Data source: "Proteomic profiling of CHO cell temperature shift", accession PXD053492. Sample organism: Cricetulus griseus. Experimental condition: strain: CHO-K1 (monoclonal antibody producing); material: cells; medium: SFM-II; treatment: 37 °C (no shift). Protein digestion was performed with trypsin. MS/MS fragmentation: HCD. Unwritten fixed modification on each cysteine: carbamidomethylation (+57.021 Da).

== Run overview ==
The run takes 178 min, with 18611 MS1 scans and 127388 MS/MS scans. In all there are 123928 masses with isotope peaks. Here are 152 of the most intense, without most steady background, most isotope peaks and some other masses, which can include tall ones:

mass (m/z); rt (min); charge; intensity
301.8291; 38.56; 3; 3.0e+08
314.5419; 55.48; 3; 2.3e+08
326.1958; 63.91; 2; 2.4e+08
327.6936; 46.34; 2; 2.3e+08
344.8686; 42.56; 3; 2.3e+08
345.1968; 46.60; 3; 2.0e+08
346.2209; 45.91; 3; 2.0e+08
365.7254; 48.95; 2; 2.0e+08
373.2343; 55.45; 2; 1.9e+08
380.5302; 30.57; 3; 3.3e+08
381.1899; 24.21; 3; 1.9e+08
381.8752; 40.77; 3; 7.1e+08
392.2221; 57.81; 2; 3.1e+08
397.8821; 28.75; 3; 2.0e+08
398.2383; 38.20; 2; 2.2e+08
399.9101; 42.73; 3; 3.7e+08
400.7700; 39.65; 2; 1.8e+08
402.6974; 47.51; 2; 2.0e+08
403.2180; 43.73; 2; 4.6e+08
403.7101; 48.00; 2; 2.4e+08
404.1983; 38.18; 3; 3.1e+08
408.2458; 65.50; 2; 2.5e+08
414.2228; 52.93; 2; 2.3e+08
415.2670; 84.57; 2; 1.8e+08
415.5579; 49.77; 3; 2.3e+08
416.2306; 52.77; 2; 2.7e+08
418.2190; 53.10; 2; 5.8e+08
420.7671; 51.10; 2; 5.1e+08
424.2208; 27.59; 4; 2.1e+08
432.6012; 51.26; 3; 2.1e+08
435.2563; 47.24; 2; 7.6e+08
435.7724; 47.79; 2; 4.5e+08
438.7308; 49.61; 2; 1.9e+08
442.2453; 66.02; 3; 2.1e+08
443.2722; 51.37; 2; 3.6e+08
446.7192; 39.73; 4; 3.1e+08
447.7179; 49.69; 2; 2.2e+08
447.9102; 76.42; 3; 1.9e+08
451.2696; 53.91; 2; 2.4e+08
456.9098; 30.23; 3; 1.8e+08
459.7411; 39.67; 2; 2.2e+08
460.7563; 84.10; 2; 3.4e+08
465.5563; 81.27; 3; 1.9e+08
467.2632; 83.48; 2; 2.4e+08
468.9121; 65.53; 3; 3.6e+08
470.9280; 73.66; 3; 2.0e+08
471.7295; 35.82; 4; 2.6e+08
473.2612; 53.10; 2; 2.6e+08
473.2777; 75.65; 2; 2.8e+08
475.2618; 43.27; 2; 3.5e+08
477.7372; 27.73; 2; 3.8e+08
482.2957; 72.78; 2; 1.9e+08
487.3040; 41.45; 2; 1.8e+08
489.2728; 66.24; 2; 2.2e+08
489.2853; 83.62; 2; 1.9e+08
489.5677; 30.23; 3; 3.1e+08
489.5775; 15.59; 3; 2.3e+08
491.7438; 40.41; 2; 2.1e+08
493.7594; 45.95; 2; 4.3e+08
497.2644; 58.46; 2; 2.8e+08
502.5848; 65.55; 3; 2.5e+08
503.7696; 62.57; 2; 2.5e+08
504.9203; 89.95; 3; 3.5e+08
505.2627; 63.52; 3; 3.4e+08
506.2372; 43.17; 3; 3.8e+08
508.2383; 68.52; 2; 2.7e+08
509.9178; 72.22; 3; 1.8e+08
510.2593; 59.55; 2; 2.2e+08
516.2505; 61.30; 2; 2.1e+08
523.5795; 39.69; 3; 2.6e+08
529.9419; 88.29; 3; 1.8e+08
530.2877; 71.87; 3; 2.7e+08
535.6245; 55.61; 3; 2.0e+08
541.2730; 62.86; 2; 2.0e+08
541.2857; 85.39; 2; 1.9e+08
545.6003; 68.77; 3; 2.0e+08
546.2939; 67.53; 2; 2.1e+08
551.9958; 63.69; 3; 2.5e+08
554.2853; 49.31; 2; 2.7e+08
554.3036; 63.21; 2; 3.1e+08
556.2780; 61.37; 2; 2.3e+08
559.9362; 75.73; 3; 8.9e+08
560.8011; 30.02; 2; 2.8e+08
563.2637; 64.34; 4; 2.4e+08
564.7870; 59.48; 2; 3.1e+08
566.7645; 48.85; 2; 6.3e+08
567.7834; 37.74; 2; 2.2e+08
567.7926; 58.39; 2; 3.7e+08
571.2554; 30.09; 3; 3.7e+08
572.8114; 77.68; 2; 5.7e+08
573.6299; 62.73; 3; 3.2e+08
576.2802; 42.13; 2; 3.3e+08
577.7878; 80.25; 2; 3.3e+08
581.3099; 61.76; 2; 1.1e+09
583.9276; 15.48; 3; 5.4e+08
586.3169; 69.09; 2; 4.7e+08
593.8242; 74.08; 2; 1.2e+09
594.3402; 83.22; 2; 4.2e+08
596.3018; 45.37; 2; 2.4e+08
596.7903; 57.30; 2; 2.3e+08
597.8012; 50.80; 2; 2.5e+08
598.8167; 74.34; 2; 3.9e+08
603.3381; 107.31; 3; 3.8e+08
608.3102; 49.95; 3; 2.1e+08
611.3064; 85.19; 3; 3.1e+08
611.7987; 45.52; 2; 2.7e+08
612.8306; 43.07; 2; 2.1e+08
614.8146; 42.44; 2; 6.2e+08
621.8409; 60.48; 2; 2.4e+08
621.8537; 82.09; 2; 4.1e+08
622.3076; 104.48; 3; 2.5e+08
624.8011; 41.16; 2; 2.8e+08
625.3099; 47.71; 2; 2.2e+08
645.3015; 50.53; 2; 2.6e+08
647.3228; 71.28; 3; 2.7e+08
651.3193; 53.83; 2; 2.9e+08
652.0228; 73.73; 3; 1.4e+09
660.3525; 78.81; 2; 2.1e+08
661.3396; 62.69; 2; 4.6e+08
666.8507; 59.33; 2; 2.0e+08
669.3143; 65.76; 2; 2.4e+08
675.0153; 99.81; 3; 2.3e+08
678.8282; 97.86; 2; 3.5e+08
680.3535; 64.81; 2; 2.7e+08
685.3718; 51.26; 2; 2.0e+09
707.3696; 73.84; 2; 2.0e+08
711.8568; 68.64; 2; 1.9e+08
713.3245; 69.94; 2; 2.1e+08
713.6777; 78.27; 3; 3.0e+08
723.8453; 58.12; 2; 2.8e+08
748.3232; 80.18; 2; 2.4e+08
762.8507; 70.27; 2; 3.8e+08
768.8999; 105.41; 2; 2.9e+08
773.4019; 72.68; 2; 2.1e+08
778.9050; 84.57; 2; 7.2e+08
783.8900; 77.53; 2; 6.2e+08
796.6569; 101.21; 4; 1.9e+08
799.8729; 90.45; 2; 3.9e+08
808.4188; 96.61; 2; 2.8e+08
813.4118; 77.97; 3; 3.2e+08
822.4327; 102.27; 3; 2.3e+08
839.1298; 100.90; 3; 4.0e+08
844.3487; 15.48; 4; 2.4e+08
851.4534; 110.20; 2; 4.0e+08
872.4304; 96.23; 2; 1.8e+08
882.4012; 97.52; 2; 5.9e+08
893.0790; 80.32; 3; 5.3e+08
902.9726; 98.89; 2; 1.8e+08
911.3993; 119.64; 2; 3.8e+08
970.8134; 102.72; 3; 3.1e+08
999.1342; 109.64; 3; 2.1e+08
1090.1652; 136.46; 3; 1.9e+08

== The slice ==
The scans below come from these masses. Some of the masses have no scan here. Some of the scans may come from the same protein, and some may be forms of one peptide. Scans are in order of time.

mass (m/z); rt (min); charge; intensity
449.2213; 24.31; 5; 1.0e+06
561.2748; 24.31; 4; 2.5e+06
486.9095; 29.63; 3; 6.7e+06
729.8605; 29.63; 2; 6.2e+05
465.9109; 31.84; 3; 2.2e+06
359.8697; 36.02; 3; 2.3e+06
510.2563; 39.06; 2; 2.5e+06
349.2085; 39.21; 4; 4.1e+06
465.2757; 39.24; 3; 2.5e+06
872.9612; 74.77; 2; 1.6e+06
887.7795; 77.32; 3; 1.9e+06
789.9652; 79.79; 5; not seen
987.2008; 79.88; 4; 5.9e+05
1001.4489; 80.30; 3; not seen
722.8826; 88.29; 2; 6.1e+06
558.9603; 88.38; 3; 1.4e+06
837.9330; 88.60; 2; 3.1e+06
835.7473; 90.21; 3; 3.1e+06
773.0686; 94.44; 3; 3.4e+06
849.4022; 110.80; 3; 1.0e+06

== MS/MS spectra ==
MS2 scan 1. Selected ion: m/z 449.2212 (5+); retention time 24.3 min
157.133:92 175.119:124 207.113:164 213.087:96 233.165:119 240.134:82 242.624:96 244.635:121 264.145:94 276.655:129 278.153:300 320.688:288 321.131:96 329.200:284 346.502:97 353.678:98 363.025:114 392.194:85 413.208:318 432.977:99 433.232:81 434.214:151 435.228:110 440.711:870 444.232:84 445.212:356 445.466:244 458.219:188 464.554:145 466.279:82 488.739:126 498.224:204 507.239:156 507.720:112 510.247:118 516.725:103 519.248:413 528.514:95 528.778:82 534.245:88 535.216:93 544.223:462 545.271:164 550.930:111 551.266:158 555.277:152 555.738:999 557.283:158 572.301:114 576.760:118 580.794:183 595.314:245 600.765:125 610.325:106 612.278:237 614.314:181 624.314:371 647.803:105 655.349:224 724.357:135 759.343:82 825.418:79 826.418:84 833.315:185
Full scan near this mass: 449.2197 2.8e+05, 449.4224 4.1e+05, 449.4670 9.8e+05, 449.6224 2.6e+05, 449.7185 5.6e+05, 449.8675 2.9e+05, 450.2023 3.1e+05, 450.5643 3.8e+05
Best match: NQHLVNQQKDPDTEEYRK
P(correct): 90%
Source protein: Nucleoprotein TPR (Tpr, A0A8C2MUJ2)
Marked peaks:
519.248  y(8)^2
413.208  y(6)^2
595.314  y(4)
551.266  y(13)^3 M+1
724.357  y(5)
510.247  y(8)-H2O^2
576.760  y(9)^2
550.930  y(13)^3
353.678  y(5)-H2O^2
346.502  y(8)^3
466.279  y(3)
825.418  y(6)

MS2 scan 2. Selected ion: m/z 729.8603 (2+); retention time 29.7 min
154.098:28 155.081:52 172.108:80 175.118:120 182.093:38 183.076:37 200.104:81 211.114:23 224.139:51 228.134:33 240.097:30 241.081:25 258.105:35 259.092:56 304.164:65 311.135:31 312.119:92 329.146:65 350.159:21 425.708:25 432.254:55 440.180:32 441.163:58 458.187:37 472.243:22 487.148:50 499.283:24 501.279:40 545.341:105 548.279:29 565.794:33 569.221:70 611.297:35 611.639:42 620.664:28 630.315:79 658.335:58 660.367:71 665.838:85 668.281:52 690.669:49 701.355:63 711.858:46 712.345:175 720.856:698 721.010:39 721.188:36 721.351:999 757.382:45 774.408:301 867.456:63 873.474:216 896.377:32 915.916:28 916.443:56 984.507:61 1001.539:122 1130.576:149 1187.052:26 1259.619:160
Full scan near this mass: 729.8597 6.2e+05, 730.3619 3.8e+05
Best match: QAEEQVNDLKER
P(correct): 99%
Source protein: Nucleoprotein TPR (Tpr, A0A8C2MUJ2)
Marked peaks:
721.351  p-NH3^2
720.856  p-H2O^2
774.408  y(6)
873.474  y(7)
1259.619  y(10)
1130.576  y(9)
1001.539  y(8)
175.118  y(1)
545.341  y(4)
312.119  b(3)-NH3
665.838  y(11)^2
200.104  b(2)
172.108  a(2)
630.315  y(10)^2
660.367  y(5)
569.221  b(5)-NH3
304.164  y(2)
329.146  b(3)
984.507  y(8)-NH3
441.163  b(4)-NH3
259.092  int. EE
432.254  y(3)
668.281  b(6)-NH3
757.382  y(6)-NH3
501.279  y(8)^2
182.093  b(2)-H2O
183.076  b(2)-NH3
458.187  b(4)
228.134  int. QV
565.794  y(9)^2
896.377  b(8)-H2O
440.180  b(4)-H2O
311.135  b(3)-H2O
241.081  int. EE-H2O

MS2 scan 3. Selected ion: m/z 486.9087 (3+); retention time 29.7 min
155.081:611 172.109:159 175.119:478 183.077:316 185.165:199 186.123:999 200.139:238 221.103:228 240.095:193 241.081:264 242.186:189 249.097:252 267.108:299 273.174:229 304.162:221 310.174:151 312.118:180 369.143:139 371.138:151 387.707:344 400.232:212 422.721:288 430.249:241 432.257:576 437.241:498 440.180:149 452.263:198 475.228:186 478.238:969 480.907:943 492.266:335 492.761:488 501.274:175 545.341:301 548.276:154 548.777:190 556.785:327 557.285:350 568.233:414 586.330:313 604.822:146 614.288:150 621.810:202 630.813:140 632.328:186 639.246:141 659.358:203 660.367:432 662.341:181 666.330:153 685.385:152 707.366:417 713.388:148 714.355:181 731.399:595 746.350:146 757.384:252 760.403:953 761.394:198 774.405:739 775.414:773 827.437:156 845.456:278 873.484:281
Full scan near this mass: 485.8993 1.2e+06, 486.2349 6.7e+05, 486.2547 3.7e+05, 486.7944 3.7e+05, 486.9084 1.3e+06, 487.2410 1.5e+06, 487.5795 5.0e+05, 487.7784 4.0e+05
The same neutral mass as scan 2, at another charge and at about the same time. Shared peaks include that scan's y(1), y(2), y(3), y(4), y(5), y(6), y(7) and y(8)^2.
Best match: QAEEQVNDLKER
P(correct): 99%
Source protein: Nucleoprotein TPR (Tpr, A0A8C2MUJ2)
Marked peaks:
480.907  p-H2O^3
774.405  y(6)
432.257  y(3)
437.241  y(7)^2
492.761  y(8)-NH3^2
175.119  y(1)
660.367  y(5)
568.233  b(5)-H2O
557.285  y(9)-NH3^2
387.707  y(6)^2
492.266  y(8)-H2O^2
556.785  y(9)-H2O^2
183.077  b(2)-NH3
545.341  y(4)
873.484  y(7)
757.384  y(6)-NH3
273.174  y(4)^2
304.162  y(2)
621.810  y(10)-NH3^2
242.186  int. LK
312.118  b(3)-NH3
501.274  y(8)^2
172.109  a(2)
440.180  b(4)-H2O

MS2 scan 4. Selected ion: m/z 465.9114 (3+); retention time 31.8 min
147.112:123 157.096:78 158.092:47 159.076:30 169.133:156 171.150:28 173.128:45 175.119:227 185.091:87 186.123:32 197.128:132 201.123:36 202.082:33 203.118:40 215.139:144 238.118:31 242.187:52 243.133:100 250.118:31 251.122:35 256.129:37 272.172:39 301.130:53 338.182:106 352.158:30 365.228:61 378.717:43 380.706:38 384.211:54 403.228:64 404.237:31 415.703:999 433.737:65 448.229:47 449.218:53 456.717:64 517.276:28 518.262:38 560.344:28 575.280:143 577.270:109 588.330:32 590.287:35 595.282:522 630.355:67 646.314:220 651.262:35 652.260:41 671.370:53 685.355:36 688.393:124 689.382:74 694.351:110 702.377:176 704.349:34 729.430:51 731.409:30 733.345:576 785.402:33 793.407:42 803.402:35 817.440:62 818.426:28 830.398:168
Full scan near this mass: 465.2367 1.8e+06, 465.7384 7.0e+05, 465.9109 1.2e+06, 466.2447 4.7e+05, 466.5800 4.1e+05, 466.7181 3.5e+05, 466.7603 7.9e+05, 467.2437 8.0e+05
Best match: LKTSASNVEQYR
P(correct): 99%
Source protein: Nucleoprotein TPR (Tpr, A0A8C2MUJ2)
Marked peaks:
595.282  y(4)
175.119  y(1)
702.377  b(7)
694.351  y(5)
577.270  y(4)-H2O
338.182  y(2)
449.218  y(3)-NH3
242.187  b(2)
448.229  y(3)-H2O
158.092  y(1)-NH3
685.355  b(7)-NH3
588.330  b(6)
Probable second peptide in the scan: VPSAGDVER (2+), giving b(2) 197.128, y(3) 403.228, y(5) 575.280, y(6) 646.314, y(7) 733.345, y(8) 830.398

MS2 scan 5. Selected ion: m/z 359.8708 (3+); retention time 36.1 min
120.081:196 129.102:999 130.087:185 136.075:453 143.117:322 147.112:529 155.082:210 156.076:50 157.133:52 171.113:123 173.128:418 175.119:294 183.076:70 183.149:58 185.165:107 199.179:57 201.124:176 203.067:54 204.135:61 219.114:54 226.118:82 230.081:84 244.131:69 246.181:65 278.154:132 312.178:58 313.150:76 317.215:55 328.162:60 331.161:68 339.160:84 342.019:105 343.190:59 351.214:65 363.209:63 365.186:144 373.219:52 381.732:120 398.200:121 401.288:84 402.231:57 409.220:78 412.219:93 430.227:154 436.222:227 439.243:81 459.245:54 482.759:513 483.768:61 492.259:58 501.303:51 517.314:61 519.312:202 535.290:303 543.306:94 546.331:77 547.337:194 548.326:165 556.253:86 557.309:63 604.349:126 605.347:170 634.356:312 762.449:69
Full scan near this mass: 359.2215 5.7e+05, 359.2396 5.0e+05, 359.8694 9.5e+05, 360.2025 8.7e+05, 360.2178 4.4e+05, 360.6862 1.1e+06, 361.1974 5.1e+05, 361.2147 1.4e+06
Best match: LSDKVVASMK
P(correct): 99%
Source protein: Nucleoprotein TPR (Tpr, A0A8C2MUJ2)
Marked peaks:
129.102  y(1)-H2O
147.112  y(1)
482.759  y(9)^2
173.128  a(2)
634.356  y(6)
535.290  y(5)
436.222  y(4)
130.087  y(1)-NH3
201.124  b(2)
430.227  int. SDKV
365.186  y(3)
278.154  y(2)
381.732  y(7)^2
543.306  b(5)
439.243  y(8)^2
313.150  int. SDK-H2O
762.449  y(7)
331.161  int. SDK
373.219  y(7)-NH3^2

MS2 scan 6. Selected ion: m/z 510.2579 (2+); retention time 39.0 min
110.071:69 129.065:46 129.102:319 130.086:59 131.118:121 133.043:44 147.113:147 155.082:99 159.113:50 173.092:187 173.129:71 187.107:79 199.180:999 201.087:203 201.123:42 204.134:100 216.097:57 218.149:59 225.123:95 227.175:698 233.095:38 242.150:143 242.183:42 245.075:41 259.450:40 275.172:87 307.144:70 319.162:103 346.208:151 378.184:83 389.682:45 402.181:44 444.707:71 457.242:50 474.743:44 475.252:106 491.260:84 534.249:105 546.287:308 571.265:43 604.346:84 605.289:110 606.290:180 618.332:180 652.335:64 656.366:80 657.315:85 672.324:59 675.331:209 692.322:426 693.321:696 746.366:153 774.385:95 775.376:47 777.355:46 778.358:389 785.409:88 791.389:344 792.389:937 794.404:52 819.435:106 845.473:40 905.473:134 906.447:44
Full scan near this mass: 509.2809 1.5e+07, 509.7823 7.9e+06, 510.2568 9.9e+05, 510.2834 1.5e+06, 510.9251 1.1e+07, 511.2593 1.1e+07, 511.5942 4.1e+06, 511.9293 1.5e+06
Best match: AESQLLACK
P(correct): 90%
Source protein: Nucleoprotein TPR (Tpr, A0A8C2MUJ2)
Marked peaks:
129.102  y(1)-H2O
201.087  b(2)
173.092  a(2)
147.113  y(1)
819.435  y(7)
491.260  y(4)
604.346  y(5)
378.184  y(3)
307.144  y(2)
130.086  y(1)-NH3
133.043  imm. C(cam)
474.743  y(8)^2
Probable second peptide in the scan: IKVAEDEAEAEAGAK (3+), giving y(2) 218.149, b(2) 242.183, y(3) 275.172, y(4) 346.208, y(5) 475.252, y(6) 546.287, y(7) 675.331, y(8) 746.366

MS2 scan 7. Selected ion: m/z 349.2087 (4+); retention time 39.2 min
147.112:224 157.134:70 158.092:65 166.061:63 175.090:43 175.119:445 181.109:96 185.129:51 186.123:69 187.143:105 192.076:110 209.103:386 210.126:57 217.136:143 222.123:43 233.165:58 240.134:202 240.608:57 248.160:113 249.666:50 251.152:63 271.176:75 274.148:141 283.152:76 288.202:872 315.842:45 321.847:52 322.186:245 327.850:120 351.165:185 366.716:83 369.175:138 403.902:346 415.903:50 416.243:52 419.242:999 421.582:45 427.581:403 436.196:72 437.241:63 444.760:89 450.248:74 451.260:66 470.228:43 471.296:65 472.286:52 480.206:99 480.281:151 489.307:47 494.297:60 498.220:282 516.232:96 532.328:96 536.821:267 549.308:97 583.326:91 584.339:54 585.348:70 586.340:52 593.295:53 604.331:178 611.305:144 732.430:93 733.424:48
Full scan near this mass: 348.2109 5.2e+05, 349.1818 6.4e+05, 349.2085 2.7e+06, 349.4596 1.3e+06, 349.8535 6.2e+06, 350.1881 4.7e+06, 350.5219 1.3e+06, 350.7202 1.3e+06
Best match: IAHLAGVKDQLTK
P(correct): 99%
Source protein: Nucleoprotein TPR (Tpr, A0A8C2MUJ2)
Marked peaks:
427.581  y(12)^3
403.902  y(11)^3
536.821  y(10)^2
322.186  b(3)
147.112  y(1)
604.331  y(5)
480.281  y(9)^2
248.160  y(2)
732.430  y(6)
444.760  y(8)^2
366.716  y(6)^2
157.134  a(2)
471.296  y(4)-H2O
185.129  b(2)
489.307  y(4)

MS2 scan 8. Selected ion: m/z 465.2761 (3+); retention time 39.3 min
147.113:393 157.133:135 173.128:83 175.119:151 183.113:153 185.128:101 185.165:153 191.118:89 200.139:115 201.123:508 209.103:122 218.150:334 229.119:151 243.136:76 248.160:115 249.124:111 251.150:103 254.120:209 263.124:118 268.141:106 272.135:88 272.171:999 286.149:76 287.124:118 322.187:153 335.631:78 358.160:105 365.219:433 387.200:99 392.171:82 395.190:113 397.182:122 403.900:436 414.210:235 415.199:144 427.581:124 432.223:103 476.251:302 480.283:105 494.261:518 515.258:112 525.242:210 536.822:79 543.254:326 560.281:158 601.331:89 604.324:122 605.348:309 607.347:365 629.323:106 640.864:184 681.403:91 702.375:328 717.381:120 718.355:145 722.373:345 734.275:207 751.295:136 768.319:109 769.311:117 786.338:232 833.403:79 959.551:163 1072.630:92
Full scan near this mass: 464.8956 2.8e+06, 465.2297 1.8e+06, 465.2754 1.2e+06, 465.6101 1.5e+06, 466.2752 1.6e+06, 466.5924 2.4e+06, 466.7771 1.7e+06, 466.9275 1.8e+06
The same neutral mass as scan 7, in a different charge state and at about the same time. Recurring here: that scan's b(3), y(1), y(2), y(5), y(9)^2, y(10)^2, y(11)^3 and y(12)^3.
Best match: IAHLAGVKDQLTK
P(correct): 99%
Source protein: Nucleoprotein TPR (Tpr, A0A8C2MUJ2)
Marked peaks:
403.900  y(11)^3
147.113  y(1)
605.348  y(11)^2
640.864  y(12)^2
959.551  y(9)
322.187  b(3)
157.133  a(2)
427.581  y(12)^3
604.324  y(5)
248.160  y(2)
480.283  y(9)^2
185.128  b(2)
1072.630  y(10)
536.822  y(10)^2
Probable second peptide in the scan: EREQQDLEFAK (3+), giving y(2) 218.150, b(2) 286.149, y(3) 365.219, y(4) 494.261, b(4) 543.254, y(5) 607.347, y(6) 722.373, b(6) 786.338

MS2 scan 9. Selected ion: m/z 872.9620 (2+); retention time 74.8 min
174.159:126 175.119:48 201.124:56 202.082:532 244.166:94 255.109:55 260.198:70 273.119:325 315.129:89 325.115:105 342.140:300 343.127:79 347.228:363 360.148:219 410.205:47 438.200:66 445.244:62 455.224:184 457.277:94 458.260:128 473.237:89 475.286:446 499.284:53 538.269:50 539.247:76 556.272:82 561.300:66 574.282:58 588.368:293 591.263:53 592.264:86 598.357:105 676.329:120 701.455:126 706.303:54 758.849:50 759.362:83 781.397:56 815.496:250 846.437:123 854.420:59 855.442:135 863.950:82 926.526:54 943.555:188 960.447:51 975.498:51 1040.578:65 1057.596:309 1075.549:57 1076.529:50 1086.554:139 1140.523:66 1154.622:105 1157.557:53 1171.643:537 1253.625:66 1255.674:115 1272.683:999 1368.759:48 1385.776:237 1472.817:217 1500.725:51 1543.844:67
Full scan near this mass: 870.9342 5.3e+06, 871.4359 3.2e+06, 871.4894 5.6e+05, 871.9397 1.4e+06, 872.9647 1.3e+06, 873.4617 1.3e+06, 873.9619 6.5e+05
Best match: SNASLTNNQNLIQSLK
P(correct): 99%
Source protein: Nucleoprotein TPR (Tpr, A0A8C2MUJ2)
Marked peaks:
1272.683  y(11)
1171.643  y(10)
202.082  b(2)
475.286  y(4)
347.228  y(3)
273.119  b(3)
1057.596  y(9)
342.140  b(4)-H2O
588.368  y(5)
815.496  y(7)
1385.776  y(12)
360.148  b(4)
1472.817  y(13)
943.555  y(8)
455.224  b(5)-H2O
458.260  y(4)-NH3
701.455  y(6)
1255.674  y(11)-NH3
1154.622  y(10)-NH3
457.277  y(4)-H2O
473.237  b(5)
556.272  b(6)-H2O
863.950  p-H2O^2
343.127  b(4)-NH3
260.198  y(2)
1543.844  y(14)
1253.625  b(12)-NH3
1140.523  b(11)-NH3
1040.578  y(9)-NH3
574.282  b(6)
201.124  int. SL
255.109  b(3)-H2O
926.526  y(8)-NH3
1157.557  b(11)
1368.759  y(12)-NH3

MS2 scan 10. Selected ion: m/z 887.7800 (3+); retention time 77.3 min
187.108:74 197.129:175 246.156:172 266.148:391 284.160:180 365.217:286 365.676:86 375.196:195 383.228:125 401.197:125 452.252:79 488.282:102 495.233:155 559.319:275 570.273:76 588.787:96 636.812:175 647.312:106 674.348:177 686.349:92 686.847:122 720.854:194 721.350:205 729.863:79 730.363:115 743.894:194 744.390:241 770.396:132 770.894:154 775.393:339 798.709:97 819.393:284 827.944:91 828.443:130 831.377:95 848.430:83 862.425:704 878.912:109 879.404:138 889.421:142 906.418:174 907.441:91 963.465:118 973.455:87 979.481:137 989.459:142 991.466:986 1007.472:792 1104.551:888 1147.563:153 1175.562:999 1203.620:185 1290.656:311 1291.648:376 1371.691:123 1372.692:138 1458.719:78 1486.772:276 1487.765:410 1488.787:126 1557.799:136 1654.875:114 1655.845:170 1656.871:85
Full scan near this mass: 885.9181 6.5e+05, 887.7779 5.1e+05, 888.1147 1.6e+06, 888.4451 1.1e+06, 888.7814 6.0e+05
Best match: RSSTSQTASTPAPVSVIESTDAIEAR
P(correct): 99%
Source protein: Nucleoprotein TPR (Tpr, A0A8C2MUJ2)
Marked peaks:
1175.562  b(12)
991.466  y(9)
1104.551  y(10)
1007.472  b(10)
862.425  y(8)
1487.765  y(14) M+1
266.148  int. PAP
775.393  y(7)
1290.656  y(12)
365.217  int. PAPV
819.393  b(8)
1486.772  y(14)
559.319  y(5)
744.390  y(14)^2 M+1
721.350  b(15)-NH3^2
375.196  y(3)
720.854  b(15)-H2O^2
743.894  y(14)^2
1203.620  y(11)
284.160  int. PVS
674.348  y(6)
197.129  int. PV
636.812  b(13)^2
906.418  b(9)
246.156  y(2)
495.233  b(10)-H2O^2
770.894  b(16)-NH3^2
1147.563  a(12)
989.459  b(10)-H2O
1372.692  y(13)-NH3
979.481  a(10)
1557.799  b(16)
770.396  b(16)-H2O^2
828.443  y(16)^2 M+1
401.197  b(8)-H2O^2
383.228  int. PVSV
1371.691  b(14)
686.847  y(13)-NH3^2
730.363  b(15)^2 M+1
1654.875  y(16)
647.312  b(6)
488.282  y(4)
686.349  b(14)^2
827.944  y(16)^2
973.455  y(9)-H2O
365.676  b(7)-H2O^2
729.863  b(15)^2
452.252  int. PAPVS
1458.719  b(15)
187.108  int. VS

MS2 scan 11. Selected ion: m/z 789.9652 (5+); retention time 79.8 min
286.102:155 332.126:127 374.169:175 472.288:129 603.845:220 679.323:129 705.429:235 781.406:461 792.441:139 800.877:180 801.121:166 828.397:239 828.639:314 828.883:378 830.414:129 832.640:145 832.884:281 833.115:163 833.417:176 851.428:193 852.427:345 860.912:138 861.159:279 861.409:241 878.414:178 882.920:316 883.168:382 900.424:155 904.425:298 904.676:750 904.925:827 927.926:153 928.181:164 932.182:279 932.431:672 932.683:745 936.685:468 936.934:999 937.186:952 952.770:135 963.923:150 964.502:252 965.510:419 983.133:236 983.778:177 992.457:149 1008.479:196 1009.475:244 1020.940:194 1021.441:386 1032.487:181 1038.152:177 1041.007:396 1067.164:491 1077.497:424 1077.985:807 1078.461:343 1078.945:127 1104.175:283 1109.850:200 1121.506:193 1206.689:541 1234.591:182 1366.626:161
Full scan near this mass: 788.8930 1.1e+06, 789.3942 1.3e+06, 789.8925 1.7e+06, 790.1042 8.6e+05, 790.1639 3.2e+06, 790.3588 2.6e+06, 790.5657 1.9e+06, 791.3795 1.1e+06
Best match: AMESSIQSSGDHQEQHISVQEMQELKDTLSQSETK
P(correct): 60%
Source protein: Nucleoprotein TPR (Tpr, A0A8C2MUJ2), if the peptide is right
Marked peaks:
1067.164  y(28)^3
1041.007  y(18)^2
1009.475  y(9) M+1
1109.850  y(29)^3
1008.479  y(9)
1032.487  y(18)-NH3^2
1038.152  y(27)^3
679.323  y(6)
332.126  b(3)

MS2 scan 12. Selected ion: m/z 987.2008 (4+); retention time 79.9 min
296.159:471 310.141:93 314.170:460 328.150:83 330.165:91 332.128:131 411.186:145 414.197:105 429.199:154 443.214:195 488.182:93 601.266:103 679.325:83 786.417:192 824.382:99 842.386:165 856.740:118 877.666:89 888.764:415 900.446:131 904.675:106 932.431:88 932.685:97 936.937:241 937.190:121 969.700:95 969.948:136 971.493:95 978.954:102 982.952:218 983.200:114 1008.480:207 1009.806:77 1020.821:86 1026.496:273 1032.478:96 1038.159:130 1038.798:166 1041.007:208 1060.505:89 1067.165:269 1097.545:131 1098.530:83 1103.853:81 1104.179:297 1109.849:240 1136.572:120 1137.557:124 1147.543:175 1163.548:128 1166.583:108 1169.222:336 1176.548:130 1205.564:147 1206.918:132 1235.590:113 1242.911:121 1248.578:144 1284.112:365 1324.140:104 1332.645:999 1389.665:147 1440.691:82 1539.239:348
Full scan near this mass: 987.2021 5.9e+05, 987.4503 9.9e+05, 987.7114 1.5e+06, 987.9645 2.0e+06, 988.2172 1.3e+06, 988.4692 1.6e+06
Best match: AMESSIQSSGDHQEQHISVQEMQELKDTLSQSETK
P(correct): 90%
Source protein: Nucleoprotein TPR (Tpr, A0A8C2MUJ2)
Marked peaks:
1067.165  y(28)^3
1109.849  y(29)^3
982.952  p-NH3^4
1041.007  y(18)^2
1008.480  y(9)
1147.543  y(30)^3
1205.564  y(32)^3
1248.578  y(33)^3
332.128  b(3)
1097.545  y(19)^2
1176.548  y(31)^3
1038.159  y(27)^3
1136.572  y(10)
983.200  p-NH3^4 M+1
601.266  b(6)-H2O
488.182  b(5)-H2O
330.165  int. DTL
679.325  y(6)

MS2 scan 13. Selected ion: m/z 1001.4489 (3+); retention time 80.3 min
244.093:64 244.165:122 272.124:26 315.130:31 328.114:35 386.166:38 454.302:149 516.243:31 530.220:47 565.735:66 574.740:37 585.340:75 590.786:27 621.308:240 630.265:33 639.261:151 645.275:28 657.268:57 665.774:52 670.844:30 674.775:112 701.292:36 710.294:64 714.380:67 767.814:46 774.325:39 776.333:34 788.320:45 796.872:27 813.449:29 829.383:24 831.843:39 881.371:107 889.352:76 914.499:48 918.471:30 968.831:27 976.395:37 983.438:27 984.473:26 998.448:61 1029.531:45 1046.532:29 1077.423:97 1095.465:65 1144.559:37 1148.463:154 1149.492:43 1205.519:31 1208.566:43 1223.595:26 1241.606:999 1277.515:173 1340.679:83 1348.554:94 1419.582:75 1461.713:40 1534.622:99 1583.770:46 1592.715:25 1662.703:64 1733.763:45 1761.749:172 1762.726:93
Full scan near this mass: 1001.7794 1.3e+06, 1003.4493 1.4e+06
Best match: TREEEEDSTAEAADQVPDDTVEMPLPK
P(correct): 99%
Source protein: Nucleoprotein TPR (Tpr, A0A8C2MUJ2)
Marked peaks:
1241.606  y(11)
621.308  y(11)^2
1277.515  b(11)
1761.749  b(16)
1148.463  b(10)
639.261  b(11)^2
454.302  y(4)
244.165  y(2)
674.775  b(12)^2
881.371  b(16)^2
1534.622  b(14)
1077.423  b(9)
1348.554  b(12)
1340.679  y(12)
889.352  b(7)
585.340  y(5)
1419.582  b(13)
714.380  y(6)
565.735  b(10)-H2O^2
1095.465  b(20)^2
710.294  b(13)^2
244.093  int. DQ
1662.703  b(15)
657.268  int. PDDTVE
665.774  b(12)-H2O^2
914.499  y(8)
530.220  b(9)-H2O^2
1583.770  y(14)
767.814  b(14)^2
1029.531  y(9)
831.843  b(15)^2
774.325  b(6)
386.166  int. AADQ
574.740  b(10)^2
976.395  b(8)
1144.559  y(10)
701.292  b(13)-H2O^2
328.114  int. PDD
630.265  b(11)-H2O^2
516.243  b(4)
315.130  int. ADQ
670.844  y(12)^2
813.449  y(7)
645.275  b(5)
272.124  int. AEA
1223.595  y(11)-H2O

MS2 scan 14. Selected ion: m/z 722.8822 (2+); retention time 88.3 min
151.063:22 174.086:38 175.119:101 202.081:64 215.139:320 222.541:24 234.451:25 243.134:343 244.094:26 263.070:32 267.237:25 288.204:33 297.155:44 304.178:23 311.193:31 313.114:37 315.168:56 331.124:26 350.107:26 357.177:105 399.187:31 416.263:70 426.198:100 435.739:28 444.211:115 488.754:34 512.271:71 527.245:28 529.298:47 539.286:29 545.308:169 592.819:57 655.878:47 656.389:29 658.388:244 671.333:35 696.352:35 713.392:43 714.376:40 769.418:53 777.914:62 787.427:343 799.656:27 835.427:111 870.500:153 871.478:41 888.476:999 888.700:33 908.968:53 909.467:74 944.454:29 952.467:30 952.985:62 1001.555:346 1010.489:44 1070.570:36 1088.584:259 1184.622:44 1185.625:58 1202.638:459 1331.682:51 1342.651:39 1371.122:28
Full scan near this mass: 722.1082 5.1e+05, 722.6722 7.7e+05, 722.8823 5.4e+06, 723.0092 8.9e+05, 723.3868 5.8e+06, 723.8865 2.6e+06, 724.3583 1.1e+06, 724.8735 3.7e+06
Best match: LENSLTELEQLR
P(correct): 99%
Source protein: Nucleoprotein TPR (Tpr, A0A8C2MUJ2)
Marked peaks:
888.476  y(7)
1202.638  y(10)
1001.555  y(8)
243.134  b(2)
787.427  y(6)
215.139  a(2)
1088.584  y(9)
658.388  y(5)
545.308  y(4)
444.211  b(4)
357.177  b(3)
175.119  y(1)
426.198  b(4)-H2O
416.263  y(3)
202.081  int. NS
1185.625  y(10)-NH3
592.819  y(10)-H2O^2
315.168  int. NSL
769.418  y(6)-H2O
1331.682  y(11)
297.155  int. NSL-H2O
1184.622  y(10)-H2O
714.376  p-NH3^2
174.086  int. NS-CO
313.114  int. ENS-H2O
1070.570  y(9)-H2O
288.204  y(2)
539.286  b(5)-H2O
435.739  y(7)-H2O^2
244.094  int. EN
331.124  int. ENS

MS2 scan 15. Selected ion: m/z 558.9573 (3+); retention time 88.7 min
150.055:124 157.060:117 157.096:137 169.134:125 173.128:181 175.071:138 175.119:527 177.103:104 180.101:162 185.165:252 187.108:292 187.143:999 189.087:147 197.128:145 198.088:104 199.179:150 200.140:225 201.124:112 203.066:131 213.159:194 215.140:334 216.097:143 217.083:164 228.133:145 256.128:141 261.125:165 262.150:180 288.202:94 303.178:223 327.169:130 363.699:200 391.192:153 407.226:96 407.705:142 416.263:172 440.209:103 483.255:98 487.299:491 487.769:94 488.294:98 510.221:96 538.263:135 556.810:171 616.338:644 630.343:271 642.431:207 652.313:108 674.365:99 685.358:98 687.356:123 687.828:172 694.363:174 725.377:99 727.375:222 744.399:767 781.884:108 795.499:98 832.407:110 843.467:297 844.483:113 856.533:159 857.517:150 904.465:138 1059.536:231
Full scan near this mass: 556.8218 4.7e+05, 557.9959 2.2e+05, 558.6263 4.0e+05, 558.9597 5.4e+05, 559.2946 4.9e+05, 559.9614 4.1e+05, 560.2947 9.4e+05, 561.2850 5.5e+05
Best match: TLSSVQSEVQEALQR
P(correct): 99%
Source protein: Nucleoprotein TPR (Tpr, A0A8C2MUJ2)
Marked peaks:
187.143  a(2)
744.399  y(6)
616.338  b(6)
175.119  y(1)
487.299  y(4)
215.140  b(2)
843.467  y(7)
187.108  int. SV
1059.536  b(10)
200.140  int. VQ-CO
303.178  y(2)
727.375  y(6)-NH3
363.699  y(6)-H2O^2
173.128  int. LS-CO
416.263  y(3)
217.083  int. SE
189.087  int. SE-CO
228.133  int. VQ
197.128  b(2)-H2O
216.097  int. QS
175.071  int. SS
687.356  y(12)^2
157.060  int. SS-H2O
201.124  int. LS
832.407  b(8)
198.088  int. QS-H2O
685.358  b(7)-H2O

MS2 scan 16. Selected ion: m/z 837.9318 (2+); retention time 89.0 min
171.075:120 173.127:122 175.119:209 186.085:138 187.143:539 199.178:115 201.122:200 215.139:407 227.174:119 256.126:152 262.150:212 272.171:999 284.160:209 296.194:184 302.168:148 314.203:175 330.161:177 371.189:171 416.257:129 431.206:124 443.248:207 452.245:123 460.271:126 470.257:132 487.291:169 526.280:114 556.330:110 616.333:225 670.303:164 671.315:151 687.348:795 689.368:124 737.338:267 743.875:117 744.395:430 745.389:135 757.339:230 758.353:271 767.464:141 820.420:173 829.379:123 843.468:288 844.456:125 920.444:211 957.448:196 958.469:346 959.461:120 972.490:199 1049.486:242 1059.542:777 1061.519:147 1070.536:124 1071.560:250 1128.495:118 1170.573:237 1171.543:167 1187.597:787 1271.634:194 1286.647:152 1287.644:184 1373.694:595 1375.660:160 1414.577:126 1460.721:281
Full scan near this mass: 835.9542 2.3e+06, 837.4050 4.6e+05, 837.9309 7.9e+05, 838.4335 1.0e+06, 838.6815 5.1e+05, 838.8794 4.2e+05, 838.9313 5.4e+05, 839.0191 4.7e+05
Same neutral mass as scan 15, at another charge and at about the same time. Shared peaks include scan 15's b(6), b(10), y(1), y(3), y(4), y(6), y(7) and y(12)^2.
Best match: TLSSVQSEVQEALQR
P(correct): 99%
Source protein: Nucleoprotein TPR (Tpr, A0A8C2MUJ2)
Marked peaks:
687.348  y(12)^2
1187.597  y(10)
1059.542  b(10)
1373.694  y(12)
187.143  a(2)
744.395  y(6)
215.139  b(2)
843.468  y(7)
1460.721  y(13)
1170.573  b(11)-H2O
616.333  b(6)
284.160  b(3)-H2O
175.119  y(1)
201.122  int. LS
972.490  y(8)
1287.644  y(11) M+1
371.189  b(4)-H2O
487.291  y(4)
1171.543  b(11)-NH3
1286.647  y(11)
302.168  b(3)
470.257  b(5)-H2O
416.257  y(3)
173.127  int. LS-CO

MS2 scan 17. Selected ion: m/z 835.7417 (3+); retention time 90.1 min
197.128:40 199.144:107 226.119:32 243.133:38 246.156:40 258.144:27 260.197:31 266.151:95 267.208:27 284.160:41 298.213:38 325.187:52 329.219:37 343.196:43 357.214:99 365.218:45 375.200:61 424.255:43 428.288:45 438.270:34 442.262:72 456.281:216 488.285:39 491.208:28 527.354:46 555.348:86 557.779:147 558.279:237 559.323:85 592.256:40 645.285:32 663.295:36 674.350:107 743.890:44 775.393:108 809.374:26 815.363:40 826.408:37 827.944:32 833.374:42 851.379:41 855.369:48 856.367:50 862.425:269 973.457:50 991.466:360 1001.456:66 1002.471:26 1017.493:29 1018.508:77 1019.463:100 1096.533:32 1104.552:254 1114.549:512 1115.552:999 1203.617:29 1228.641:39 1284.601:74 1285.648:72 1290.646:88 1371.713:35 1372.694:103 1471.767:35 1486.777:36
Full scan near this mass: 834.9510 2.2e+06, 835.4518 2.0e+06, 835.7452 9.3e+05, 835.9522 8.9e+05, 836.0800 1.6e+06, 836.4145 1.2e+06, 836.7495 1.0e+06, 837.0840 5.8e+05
Relative to scan 10, the neutral mass is about 156.11 Da lighter. Shared peaks include that scan's y(8), y(9), y(10), y(11), y(12), y(14), y(14)^2 and y(16)^2. Moved by the same mass: that scan's b(6) to 491.208 (b(5) here), b(12) to 1019.463 (b(11) here).
Best match: SSTSQTASTPAPVSVIESTDAIEAR
P(correct): 99%
Source protein: Nucleoprotein TPR (Tpr, A0A8C2MUJ2)
Marked peaks:
1115.552  y(22)^2
991.466  y(9)
862.425  y(8)
1104.552  y(10)
775.393  y(7)
674.350  y(6)
1372.694  y(13)-NH3
1019.463  b(11)
266.151  int. PAP
1290.646  y(12)
559.323  y(5)
1284.601  b(14)-H2O
1001.456  b(11)-H2O
375.200  y(3)
973.457  y(9)-H2O
365.218  int. PAPV
743.890  y(14)^2
833.374  b(9)-H2O
284.160  int. PVS
851.379  b(9)
197.128  int. PV
592.256  b(6)
246.156  y(2)
488.285  y(4)
243.133  int. IE
663.295  b(7)
1486.777  y(14)
1371.713  y(13)-H2O
827.944  y(16)^2
645.285  b(7)-H2O
1203.617  y(11)
491.208  b(5)
Probable second peptide in the scan: VVVSGLPPSGSWQDLK (2+), giving b(2) 199.144, y(2) 260.197, b(3) 298.213, b(5) 442.262, b(6) 555.348, y(9) 1017.493, y(10) 1114.549

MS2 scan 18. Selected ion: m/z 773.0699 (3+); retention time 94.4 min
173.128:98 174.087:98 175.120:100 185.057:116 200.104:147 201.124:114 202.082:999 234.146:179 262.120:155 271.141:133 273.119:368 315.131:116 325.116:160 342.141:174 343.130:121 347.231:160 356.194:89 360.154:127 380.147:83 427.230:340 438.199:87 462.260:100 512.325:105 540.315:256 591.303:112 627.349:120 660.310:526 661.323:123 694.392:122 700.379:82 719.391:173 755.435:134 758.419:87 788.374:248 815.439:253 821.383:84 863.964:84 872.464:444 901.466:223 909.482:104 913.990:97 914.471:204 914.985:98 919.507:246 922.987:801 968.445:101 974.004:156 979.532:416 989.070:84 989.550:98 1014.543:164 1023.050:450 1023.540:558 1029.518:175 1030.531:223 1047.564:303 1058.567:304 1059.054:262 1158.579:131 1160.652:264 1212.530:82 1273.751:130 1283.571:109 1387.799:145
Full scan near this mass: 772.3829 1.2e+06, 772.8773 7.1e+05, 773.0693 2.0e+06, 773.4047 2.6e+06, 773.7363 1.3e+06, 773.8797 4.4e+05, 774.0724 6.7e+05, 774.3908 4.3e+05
Against scan 9, the neutral mass is about 572.28 Da heavier. The peaks in common include scan 9's b(2), b(3) and b(4). Moved by the same mass: scan 9's y(3) to 919.507 (y(8) here), y(4) to 1047.564 (y(9) here), y(5) to 1160.652 (y(10) here), y(6) to 1273.751 (y(11) here), y(7) to 1387.799 (y(12) here).
Best match: SNASLTNNQNLIQSLKEDLSK
P(correct): 99%
Source protein: Nucleoprotein TPR (Tpr, A0A8C2MUJ2)
Marked peaks:
202.082  b(2)
922.987  y(16)^2
1023.050  y(18)^2
872.464  y(15)^2
979.532  y(17)^2
273.119  b(3)
1058.567  y(19)^2
1047.564  y(9)
1160.652  y(10)
815.439  y(14)^2
919.507  y(8)
1030.531  y(9)-NH3
914.471  y(16)-NH3^2
234.146  y(2)
342.141  b(4)-H2O
719.391  y(6)
1014.543  y(18)-NH3^2
347.231  y(3)
1387.799  y(12)
1273.751  y(11)
360.154  b(4)
694.392  y(12)^2
343.130  b(4)-NH3
185.057  b(2)-NH3
201.124  int. SL
591.303  y(5)
462.260  y(4)
174.087  a(2)
173.128  int. SL-CO
913.990  y(16)-H2O^2
356.194  int. QNL
758.419  y(13)^2
863.964  b(16)^2

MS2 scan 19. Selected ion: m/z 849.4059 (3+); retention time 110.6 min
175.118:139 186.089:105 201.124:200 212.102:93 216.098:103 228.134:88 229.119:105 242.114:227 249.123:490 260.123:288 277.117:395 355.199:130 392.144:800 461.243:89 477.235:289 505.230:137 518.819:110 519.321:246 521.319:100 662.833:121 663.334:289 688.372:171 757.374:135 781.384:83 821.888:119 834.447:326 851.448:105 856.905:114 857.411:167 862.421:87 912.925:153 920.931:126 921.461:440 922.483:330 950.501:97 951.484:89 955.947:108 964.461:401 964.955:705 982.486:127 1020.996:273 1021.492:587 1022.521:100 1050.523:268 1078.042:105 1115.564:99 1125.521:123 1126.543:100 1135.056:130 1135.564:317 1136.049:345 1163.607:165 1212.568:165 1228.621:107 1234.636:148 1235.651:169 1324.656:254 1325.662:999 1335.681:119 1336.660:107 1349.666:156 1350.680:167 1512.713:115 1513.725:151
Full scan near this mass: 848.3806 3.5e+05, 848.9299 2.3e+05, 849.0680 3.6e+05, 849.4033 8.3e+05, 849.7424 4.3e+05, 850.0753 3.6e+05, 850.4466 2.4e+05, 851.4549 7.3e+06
Best match: FEDILSQAEYDALESPSEAFRK as its M+1 isotope
P(correct): 99%
Source protein: Polymerase (RNA) I polypeptide E (Polr1e, A0A8C2QDS2)
Marked peaks:
392.144  b(3)
964.955  y(17)^2 M+1
1021.492  y(18)^2 M+1
249.123  a(2)
921.461  y(8)
964.461  y(17)^2
277.117  b(2)
834.447  y(7)
1135.564  y(20)^2 M+1
477.235  a(4)
1020.996  y(18)^2
1050.523  y(9)
1350.680  y(12) M+1
857.411  y(15)^2 M+1
1163.607  y(10)
1349.666  y(12)
1513.725  y(13) M+1
1234.636  y(11)
505.230  b(4)
1135.056  y(20)^2
920.931  y(16)^2
1512.713  y(13)
856.905  y(15)^2
955.947  y(17)-NH3^2
521.319  y(4)
1126.543  y(20)-NH3^2
461.243  y(8)^2

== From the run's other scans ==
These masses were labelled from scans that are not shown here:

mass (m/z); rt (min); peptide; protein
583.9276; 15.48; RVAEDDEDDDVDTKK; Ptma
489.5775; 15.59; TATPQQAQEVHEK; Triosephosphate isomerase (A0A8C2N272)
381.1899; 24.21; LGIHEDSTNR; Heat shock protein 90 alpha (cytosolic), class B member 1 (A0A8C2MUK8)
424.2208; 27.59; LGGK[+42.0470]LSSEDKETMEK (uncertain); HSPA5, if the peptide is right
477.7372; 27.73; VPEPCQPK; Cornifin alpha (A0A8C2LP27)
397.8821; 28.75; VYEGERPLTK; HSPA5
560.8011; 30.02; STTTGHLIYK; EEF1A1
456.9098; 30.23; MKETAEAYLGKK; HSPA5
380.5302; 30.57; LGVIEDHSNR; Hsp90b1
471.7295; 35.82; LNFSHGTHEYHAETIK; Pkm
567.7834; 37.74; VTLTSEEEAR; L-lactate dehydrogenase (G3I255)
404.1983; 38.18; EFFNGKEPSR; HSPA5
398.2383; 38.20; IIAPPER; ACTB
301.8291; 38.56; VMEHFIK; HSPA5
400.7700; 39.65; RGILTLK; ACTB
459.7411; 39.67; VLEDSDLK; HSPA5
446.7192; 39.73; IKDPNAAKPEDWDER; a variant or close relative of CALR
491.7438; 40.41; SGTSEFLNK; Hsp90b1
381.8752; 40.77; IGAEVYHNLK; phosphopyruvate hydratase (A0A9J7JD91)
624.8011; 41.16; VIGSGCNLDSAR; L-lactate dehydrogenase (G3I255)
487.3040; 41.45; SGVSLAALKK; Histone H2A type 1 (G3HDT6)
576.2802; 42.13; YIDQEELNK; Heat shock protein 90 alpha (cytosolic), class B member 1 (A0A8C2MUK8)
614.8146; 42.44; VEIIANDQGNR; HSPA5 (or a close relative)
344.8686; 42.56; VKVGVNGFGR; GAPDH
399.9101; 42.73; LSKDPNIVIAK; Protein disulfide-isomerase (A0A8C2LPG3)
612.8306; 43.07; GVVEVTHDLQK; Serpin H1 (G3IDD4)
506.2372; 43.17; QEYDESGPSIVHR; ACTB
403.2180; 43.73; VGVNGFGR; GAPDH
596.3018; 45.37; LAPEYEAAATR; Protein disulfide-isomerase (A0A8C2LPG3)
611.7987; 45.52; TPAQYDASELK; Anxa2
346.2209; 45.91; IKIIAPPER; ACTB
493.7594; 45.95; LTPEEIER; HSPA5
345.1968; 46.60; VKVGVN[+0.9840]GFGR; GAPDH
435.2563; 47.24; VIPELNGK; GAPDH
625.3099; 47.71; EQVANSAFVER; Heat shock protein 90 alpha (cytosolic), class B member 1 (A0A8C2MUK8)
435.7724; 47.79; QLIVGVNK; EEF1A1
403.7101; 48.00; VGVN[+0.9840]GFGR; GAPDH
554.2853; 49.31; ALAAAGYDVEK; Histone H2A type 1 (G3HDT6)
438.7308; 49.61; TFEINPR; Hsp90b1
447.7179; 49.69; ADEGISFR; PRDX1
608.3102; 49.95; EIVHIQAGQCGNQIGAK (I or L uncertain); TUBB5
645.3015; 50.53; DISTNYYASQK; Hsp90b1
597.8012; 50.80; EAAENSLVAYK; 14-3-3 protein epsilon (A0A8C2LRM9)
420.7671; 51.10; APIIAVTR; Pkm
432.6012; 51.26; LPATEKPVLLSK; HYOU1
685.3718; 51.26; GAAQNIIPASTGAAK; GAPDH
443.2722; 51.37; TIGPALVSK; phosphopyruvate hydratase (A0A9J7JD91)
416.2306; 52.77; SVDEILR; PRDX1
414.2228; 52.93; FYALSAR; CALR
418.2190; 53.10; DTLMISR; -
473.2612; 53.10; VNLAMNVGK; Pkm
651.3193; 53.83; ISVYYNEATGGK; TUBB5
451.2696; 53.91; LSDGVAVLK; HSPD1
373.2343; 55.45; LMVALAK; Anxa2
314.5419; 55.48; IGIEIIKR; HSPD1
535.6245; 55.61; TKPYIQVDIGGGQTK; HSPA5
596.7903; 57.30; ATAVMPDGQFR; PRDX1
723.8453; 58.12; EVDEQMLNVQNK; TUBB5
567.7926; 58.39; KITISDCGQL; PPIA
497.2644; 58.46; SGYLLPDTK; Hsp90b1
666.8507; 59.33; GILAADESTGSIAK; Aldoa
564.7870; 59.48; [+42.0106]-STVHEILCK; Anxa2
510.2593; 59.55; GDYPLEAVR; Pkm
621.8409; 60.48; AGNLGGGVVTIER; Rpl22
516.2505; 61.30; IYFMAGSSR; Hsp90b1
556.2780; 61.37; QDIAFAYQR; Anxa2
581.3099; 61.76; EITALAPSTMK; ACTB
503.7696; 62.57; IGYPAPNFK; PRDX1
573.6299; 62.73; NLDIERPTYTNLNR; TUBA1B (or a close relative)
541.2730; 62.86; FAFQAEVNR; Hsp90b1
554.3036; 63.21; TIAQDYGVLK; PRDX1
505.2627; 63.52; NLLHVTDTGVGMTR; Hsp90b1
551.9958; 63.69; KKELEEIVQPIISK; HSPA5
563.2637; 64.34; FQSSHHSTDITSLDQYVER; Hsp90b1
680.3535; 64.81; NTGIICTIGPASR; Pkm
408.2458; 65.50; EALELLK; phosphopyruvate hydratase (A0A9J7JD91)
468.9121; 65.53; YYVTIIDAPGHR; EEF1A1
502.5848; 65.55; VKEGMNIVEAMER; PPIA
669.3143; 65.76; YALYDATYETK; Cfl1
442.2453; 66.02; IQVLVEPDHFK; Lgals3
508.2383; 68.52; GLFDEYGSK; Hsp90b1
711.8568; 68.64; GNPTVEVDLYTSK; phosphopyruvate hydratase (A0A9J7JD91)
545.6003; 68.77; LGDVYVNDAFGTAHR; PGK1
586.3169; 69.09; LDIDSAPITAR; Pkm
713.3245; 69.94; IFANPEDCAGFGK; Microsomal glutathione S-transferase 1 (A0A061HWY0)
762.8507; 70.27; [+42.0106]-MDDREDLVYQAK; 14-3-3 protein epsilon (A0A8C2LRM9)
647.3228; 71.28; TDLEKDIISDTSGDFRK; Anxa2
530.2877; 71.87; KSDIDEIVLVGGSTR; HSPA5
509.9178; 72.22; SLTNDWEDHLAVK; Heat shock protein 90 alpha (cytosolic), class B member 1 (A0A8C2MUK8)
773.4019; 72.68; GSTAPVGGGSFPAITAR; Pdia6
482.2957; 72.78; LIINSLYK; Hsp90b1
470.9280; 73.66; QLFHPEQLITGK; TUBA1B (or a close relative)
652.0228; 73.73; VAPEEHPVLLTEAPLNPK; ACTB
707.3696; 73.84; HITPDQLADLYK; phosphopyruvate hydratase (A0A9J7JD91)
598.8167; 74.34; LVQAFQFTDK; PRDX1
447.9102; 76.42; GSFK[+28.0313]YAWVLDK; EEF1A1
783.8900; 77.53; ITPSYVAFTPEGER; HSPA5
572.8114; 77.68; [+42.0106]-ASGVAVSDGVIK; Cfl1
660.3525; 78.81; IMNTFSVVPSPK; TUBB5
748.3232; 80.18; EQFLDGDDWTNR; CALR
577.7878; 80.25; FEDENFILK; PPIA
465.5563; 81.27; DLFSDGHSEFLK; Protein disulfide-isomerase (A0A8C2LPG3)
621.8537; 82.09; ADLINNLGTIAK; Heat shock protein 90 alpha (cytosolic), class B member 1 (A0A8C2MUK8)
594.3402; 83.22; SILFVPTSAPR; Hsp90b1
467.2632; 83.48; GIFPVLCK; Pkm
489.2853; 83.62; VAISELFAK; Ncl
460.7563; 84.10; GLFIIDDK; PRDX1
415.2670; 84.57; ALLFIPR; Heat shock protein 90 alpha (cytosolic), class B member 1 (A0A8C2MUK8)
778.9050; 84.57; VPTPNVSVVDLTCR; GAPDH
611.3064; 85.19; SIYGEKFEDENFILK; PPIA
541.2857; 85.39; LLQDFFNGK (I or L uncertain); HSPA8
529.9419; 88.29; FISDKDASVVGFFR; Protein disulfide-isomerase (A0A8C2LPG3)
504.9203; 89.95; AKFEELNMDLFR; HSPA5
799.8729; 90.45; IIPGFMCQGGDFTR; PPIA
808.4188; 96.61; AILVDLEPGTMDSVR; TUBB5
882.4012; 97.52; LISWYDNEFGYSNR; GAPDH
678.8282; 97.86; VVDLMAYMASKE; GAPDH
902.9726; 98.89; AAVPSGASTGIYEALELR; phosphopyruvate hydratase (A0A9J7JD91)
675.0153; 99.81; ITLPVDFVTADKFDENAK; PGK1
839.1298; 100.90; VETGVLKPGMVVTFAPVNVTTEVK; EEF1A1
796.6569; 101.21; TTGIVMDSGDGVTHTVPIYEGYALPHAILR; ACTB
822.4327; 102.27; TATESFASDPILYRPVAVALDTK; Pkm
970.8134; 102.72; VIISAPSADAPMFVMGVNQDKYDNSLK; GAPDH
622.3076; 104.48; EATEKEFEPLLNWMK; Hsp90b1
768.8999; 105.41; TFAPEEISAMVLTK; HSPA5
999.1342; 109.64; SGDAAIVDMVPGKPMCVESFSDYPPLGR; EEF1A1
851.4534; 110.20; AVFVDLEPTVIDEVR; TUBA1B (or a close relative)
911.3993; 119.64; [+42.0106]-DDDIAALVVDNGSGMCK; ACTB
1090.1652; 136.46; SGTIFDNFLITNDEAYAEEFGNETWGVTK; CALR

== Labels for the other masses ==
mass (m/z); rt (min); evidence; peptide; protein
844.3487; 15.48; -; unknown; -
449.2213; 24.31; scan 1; NQHLVNQQKDPDTEEYRK; Tpr
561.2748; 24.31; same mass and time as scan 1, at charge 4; NQHLVNQQKDPDTEEYRK; Tpr
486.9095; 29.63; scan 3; QAEEQVNDLKER; Tpr
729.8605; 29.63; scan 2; QAEEQVNDLKER; Tpr
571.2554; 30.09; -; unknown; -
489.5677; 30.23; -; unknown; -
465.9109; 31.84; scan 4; LKTSASNVEQYR; Tpr
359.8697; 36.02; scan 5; LSDKVVASMK; Tpr
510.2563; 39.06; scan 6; AESQLLACK; Tpr
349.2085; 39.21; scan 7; IAHLAGVKDQLTK; Tpr
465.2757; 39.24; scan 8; IAHLAGVKDQLTK; Tpr
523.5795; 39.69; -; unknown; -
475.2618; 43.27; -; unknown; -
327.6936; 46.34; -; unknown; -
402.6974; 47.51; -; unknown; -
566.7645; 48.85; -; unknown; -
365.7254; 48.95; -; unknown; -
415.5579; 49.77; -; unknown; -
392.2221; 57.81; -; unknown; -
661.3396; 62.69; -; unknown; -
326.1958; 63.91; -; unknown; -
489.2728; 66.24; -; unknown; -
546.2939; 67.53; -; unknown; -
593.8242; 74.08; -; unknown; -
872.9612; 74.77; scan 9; SNASLTNNQNLIQSLK; Tpr
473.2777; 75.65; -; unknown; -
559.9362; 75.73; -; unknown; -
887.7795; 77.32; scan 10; RSSTSQTASTPAPVSVIESTDAIEAR; Tpr
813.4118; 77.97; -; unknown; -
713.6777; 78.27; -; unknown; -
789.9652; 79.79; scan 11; AMESSIQSSGDHQEQHISVQEMQELKDTLSQSETK (uncertain); Tpr, if the peptide is right
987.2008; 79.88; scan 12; AMESSIQSSGDHQEQHISVQEMQELKDTLSQSETK; Tpr
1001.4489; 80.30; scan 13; TREEEEDSTAEAADQVPDDTVEMPLPK; Tpr
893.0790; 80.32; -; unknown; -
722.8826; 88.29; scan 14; LENSLTELEQLR; Tpr
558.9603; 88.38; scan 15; TLSSVQSEVQEALQR; Tpr
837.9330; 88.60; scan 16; TLSSVQSEVQEALQR; Tpr
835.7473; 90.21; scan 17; SSTSQTASTPAPVSVIESTDAIEAR; Tpr
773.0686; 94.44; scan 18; SNASLTNNQNLIQSLKEDLSK; Tpr
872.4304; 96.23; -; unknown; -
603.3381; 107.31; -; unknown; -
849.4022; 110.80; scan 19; FEDILSQAEYDALESPSEAFRK as its M+1 isotope; Polr1e

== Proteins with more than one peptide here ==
- Scans 1, 2, 3, 4, 5, 6, 7, 8, 9, 10, 12, 13, 14, 15, 16, 17 and 18: 14 peptides of Nucleoprotein TPR (Tpr, A0A8C2MUJ2). These scans cover residues 653-664, 714-739, 1013-1036, 1109-1123, 1190-1198, 1236-1245, 1409-1426, 1455-1475, 1525-1559, 1634-1646 and 1901-1927 of its 2431 residues. Scan 11 may belong here too.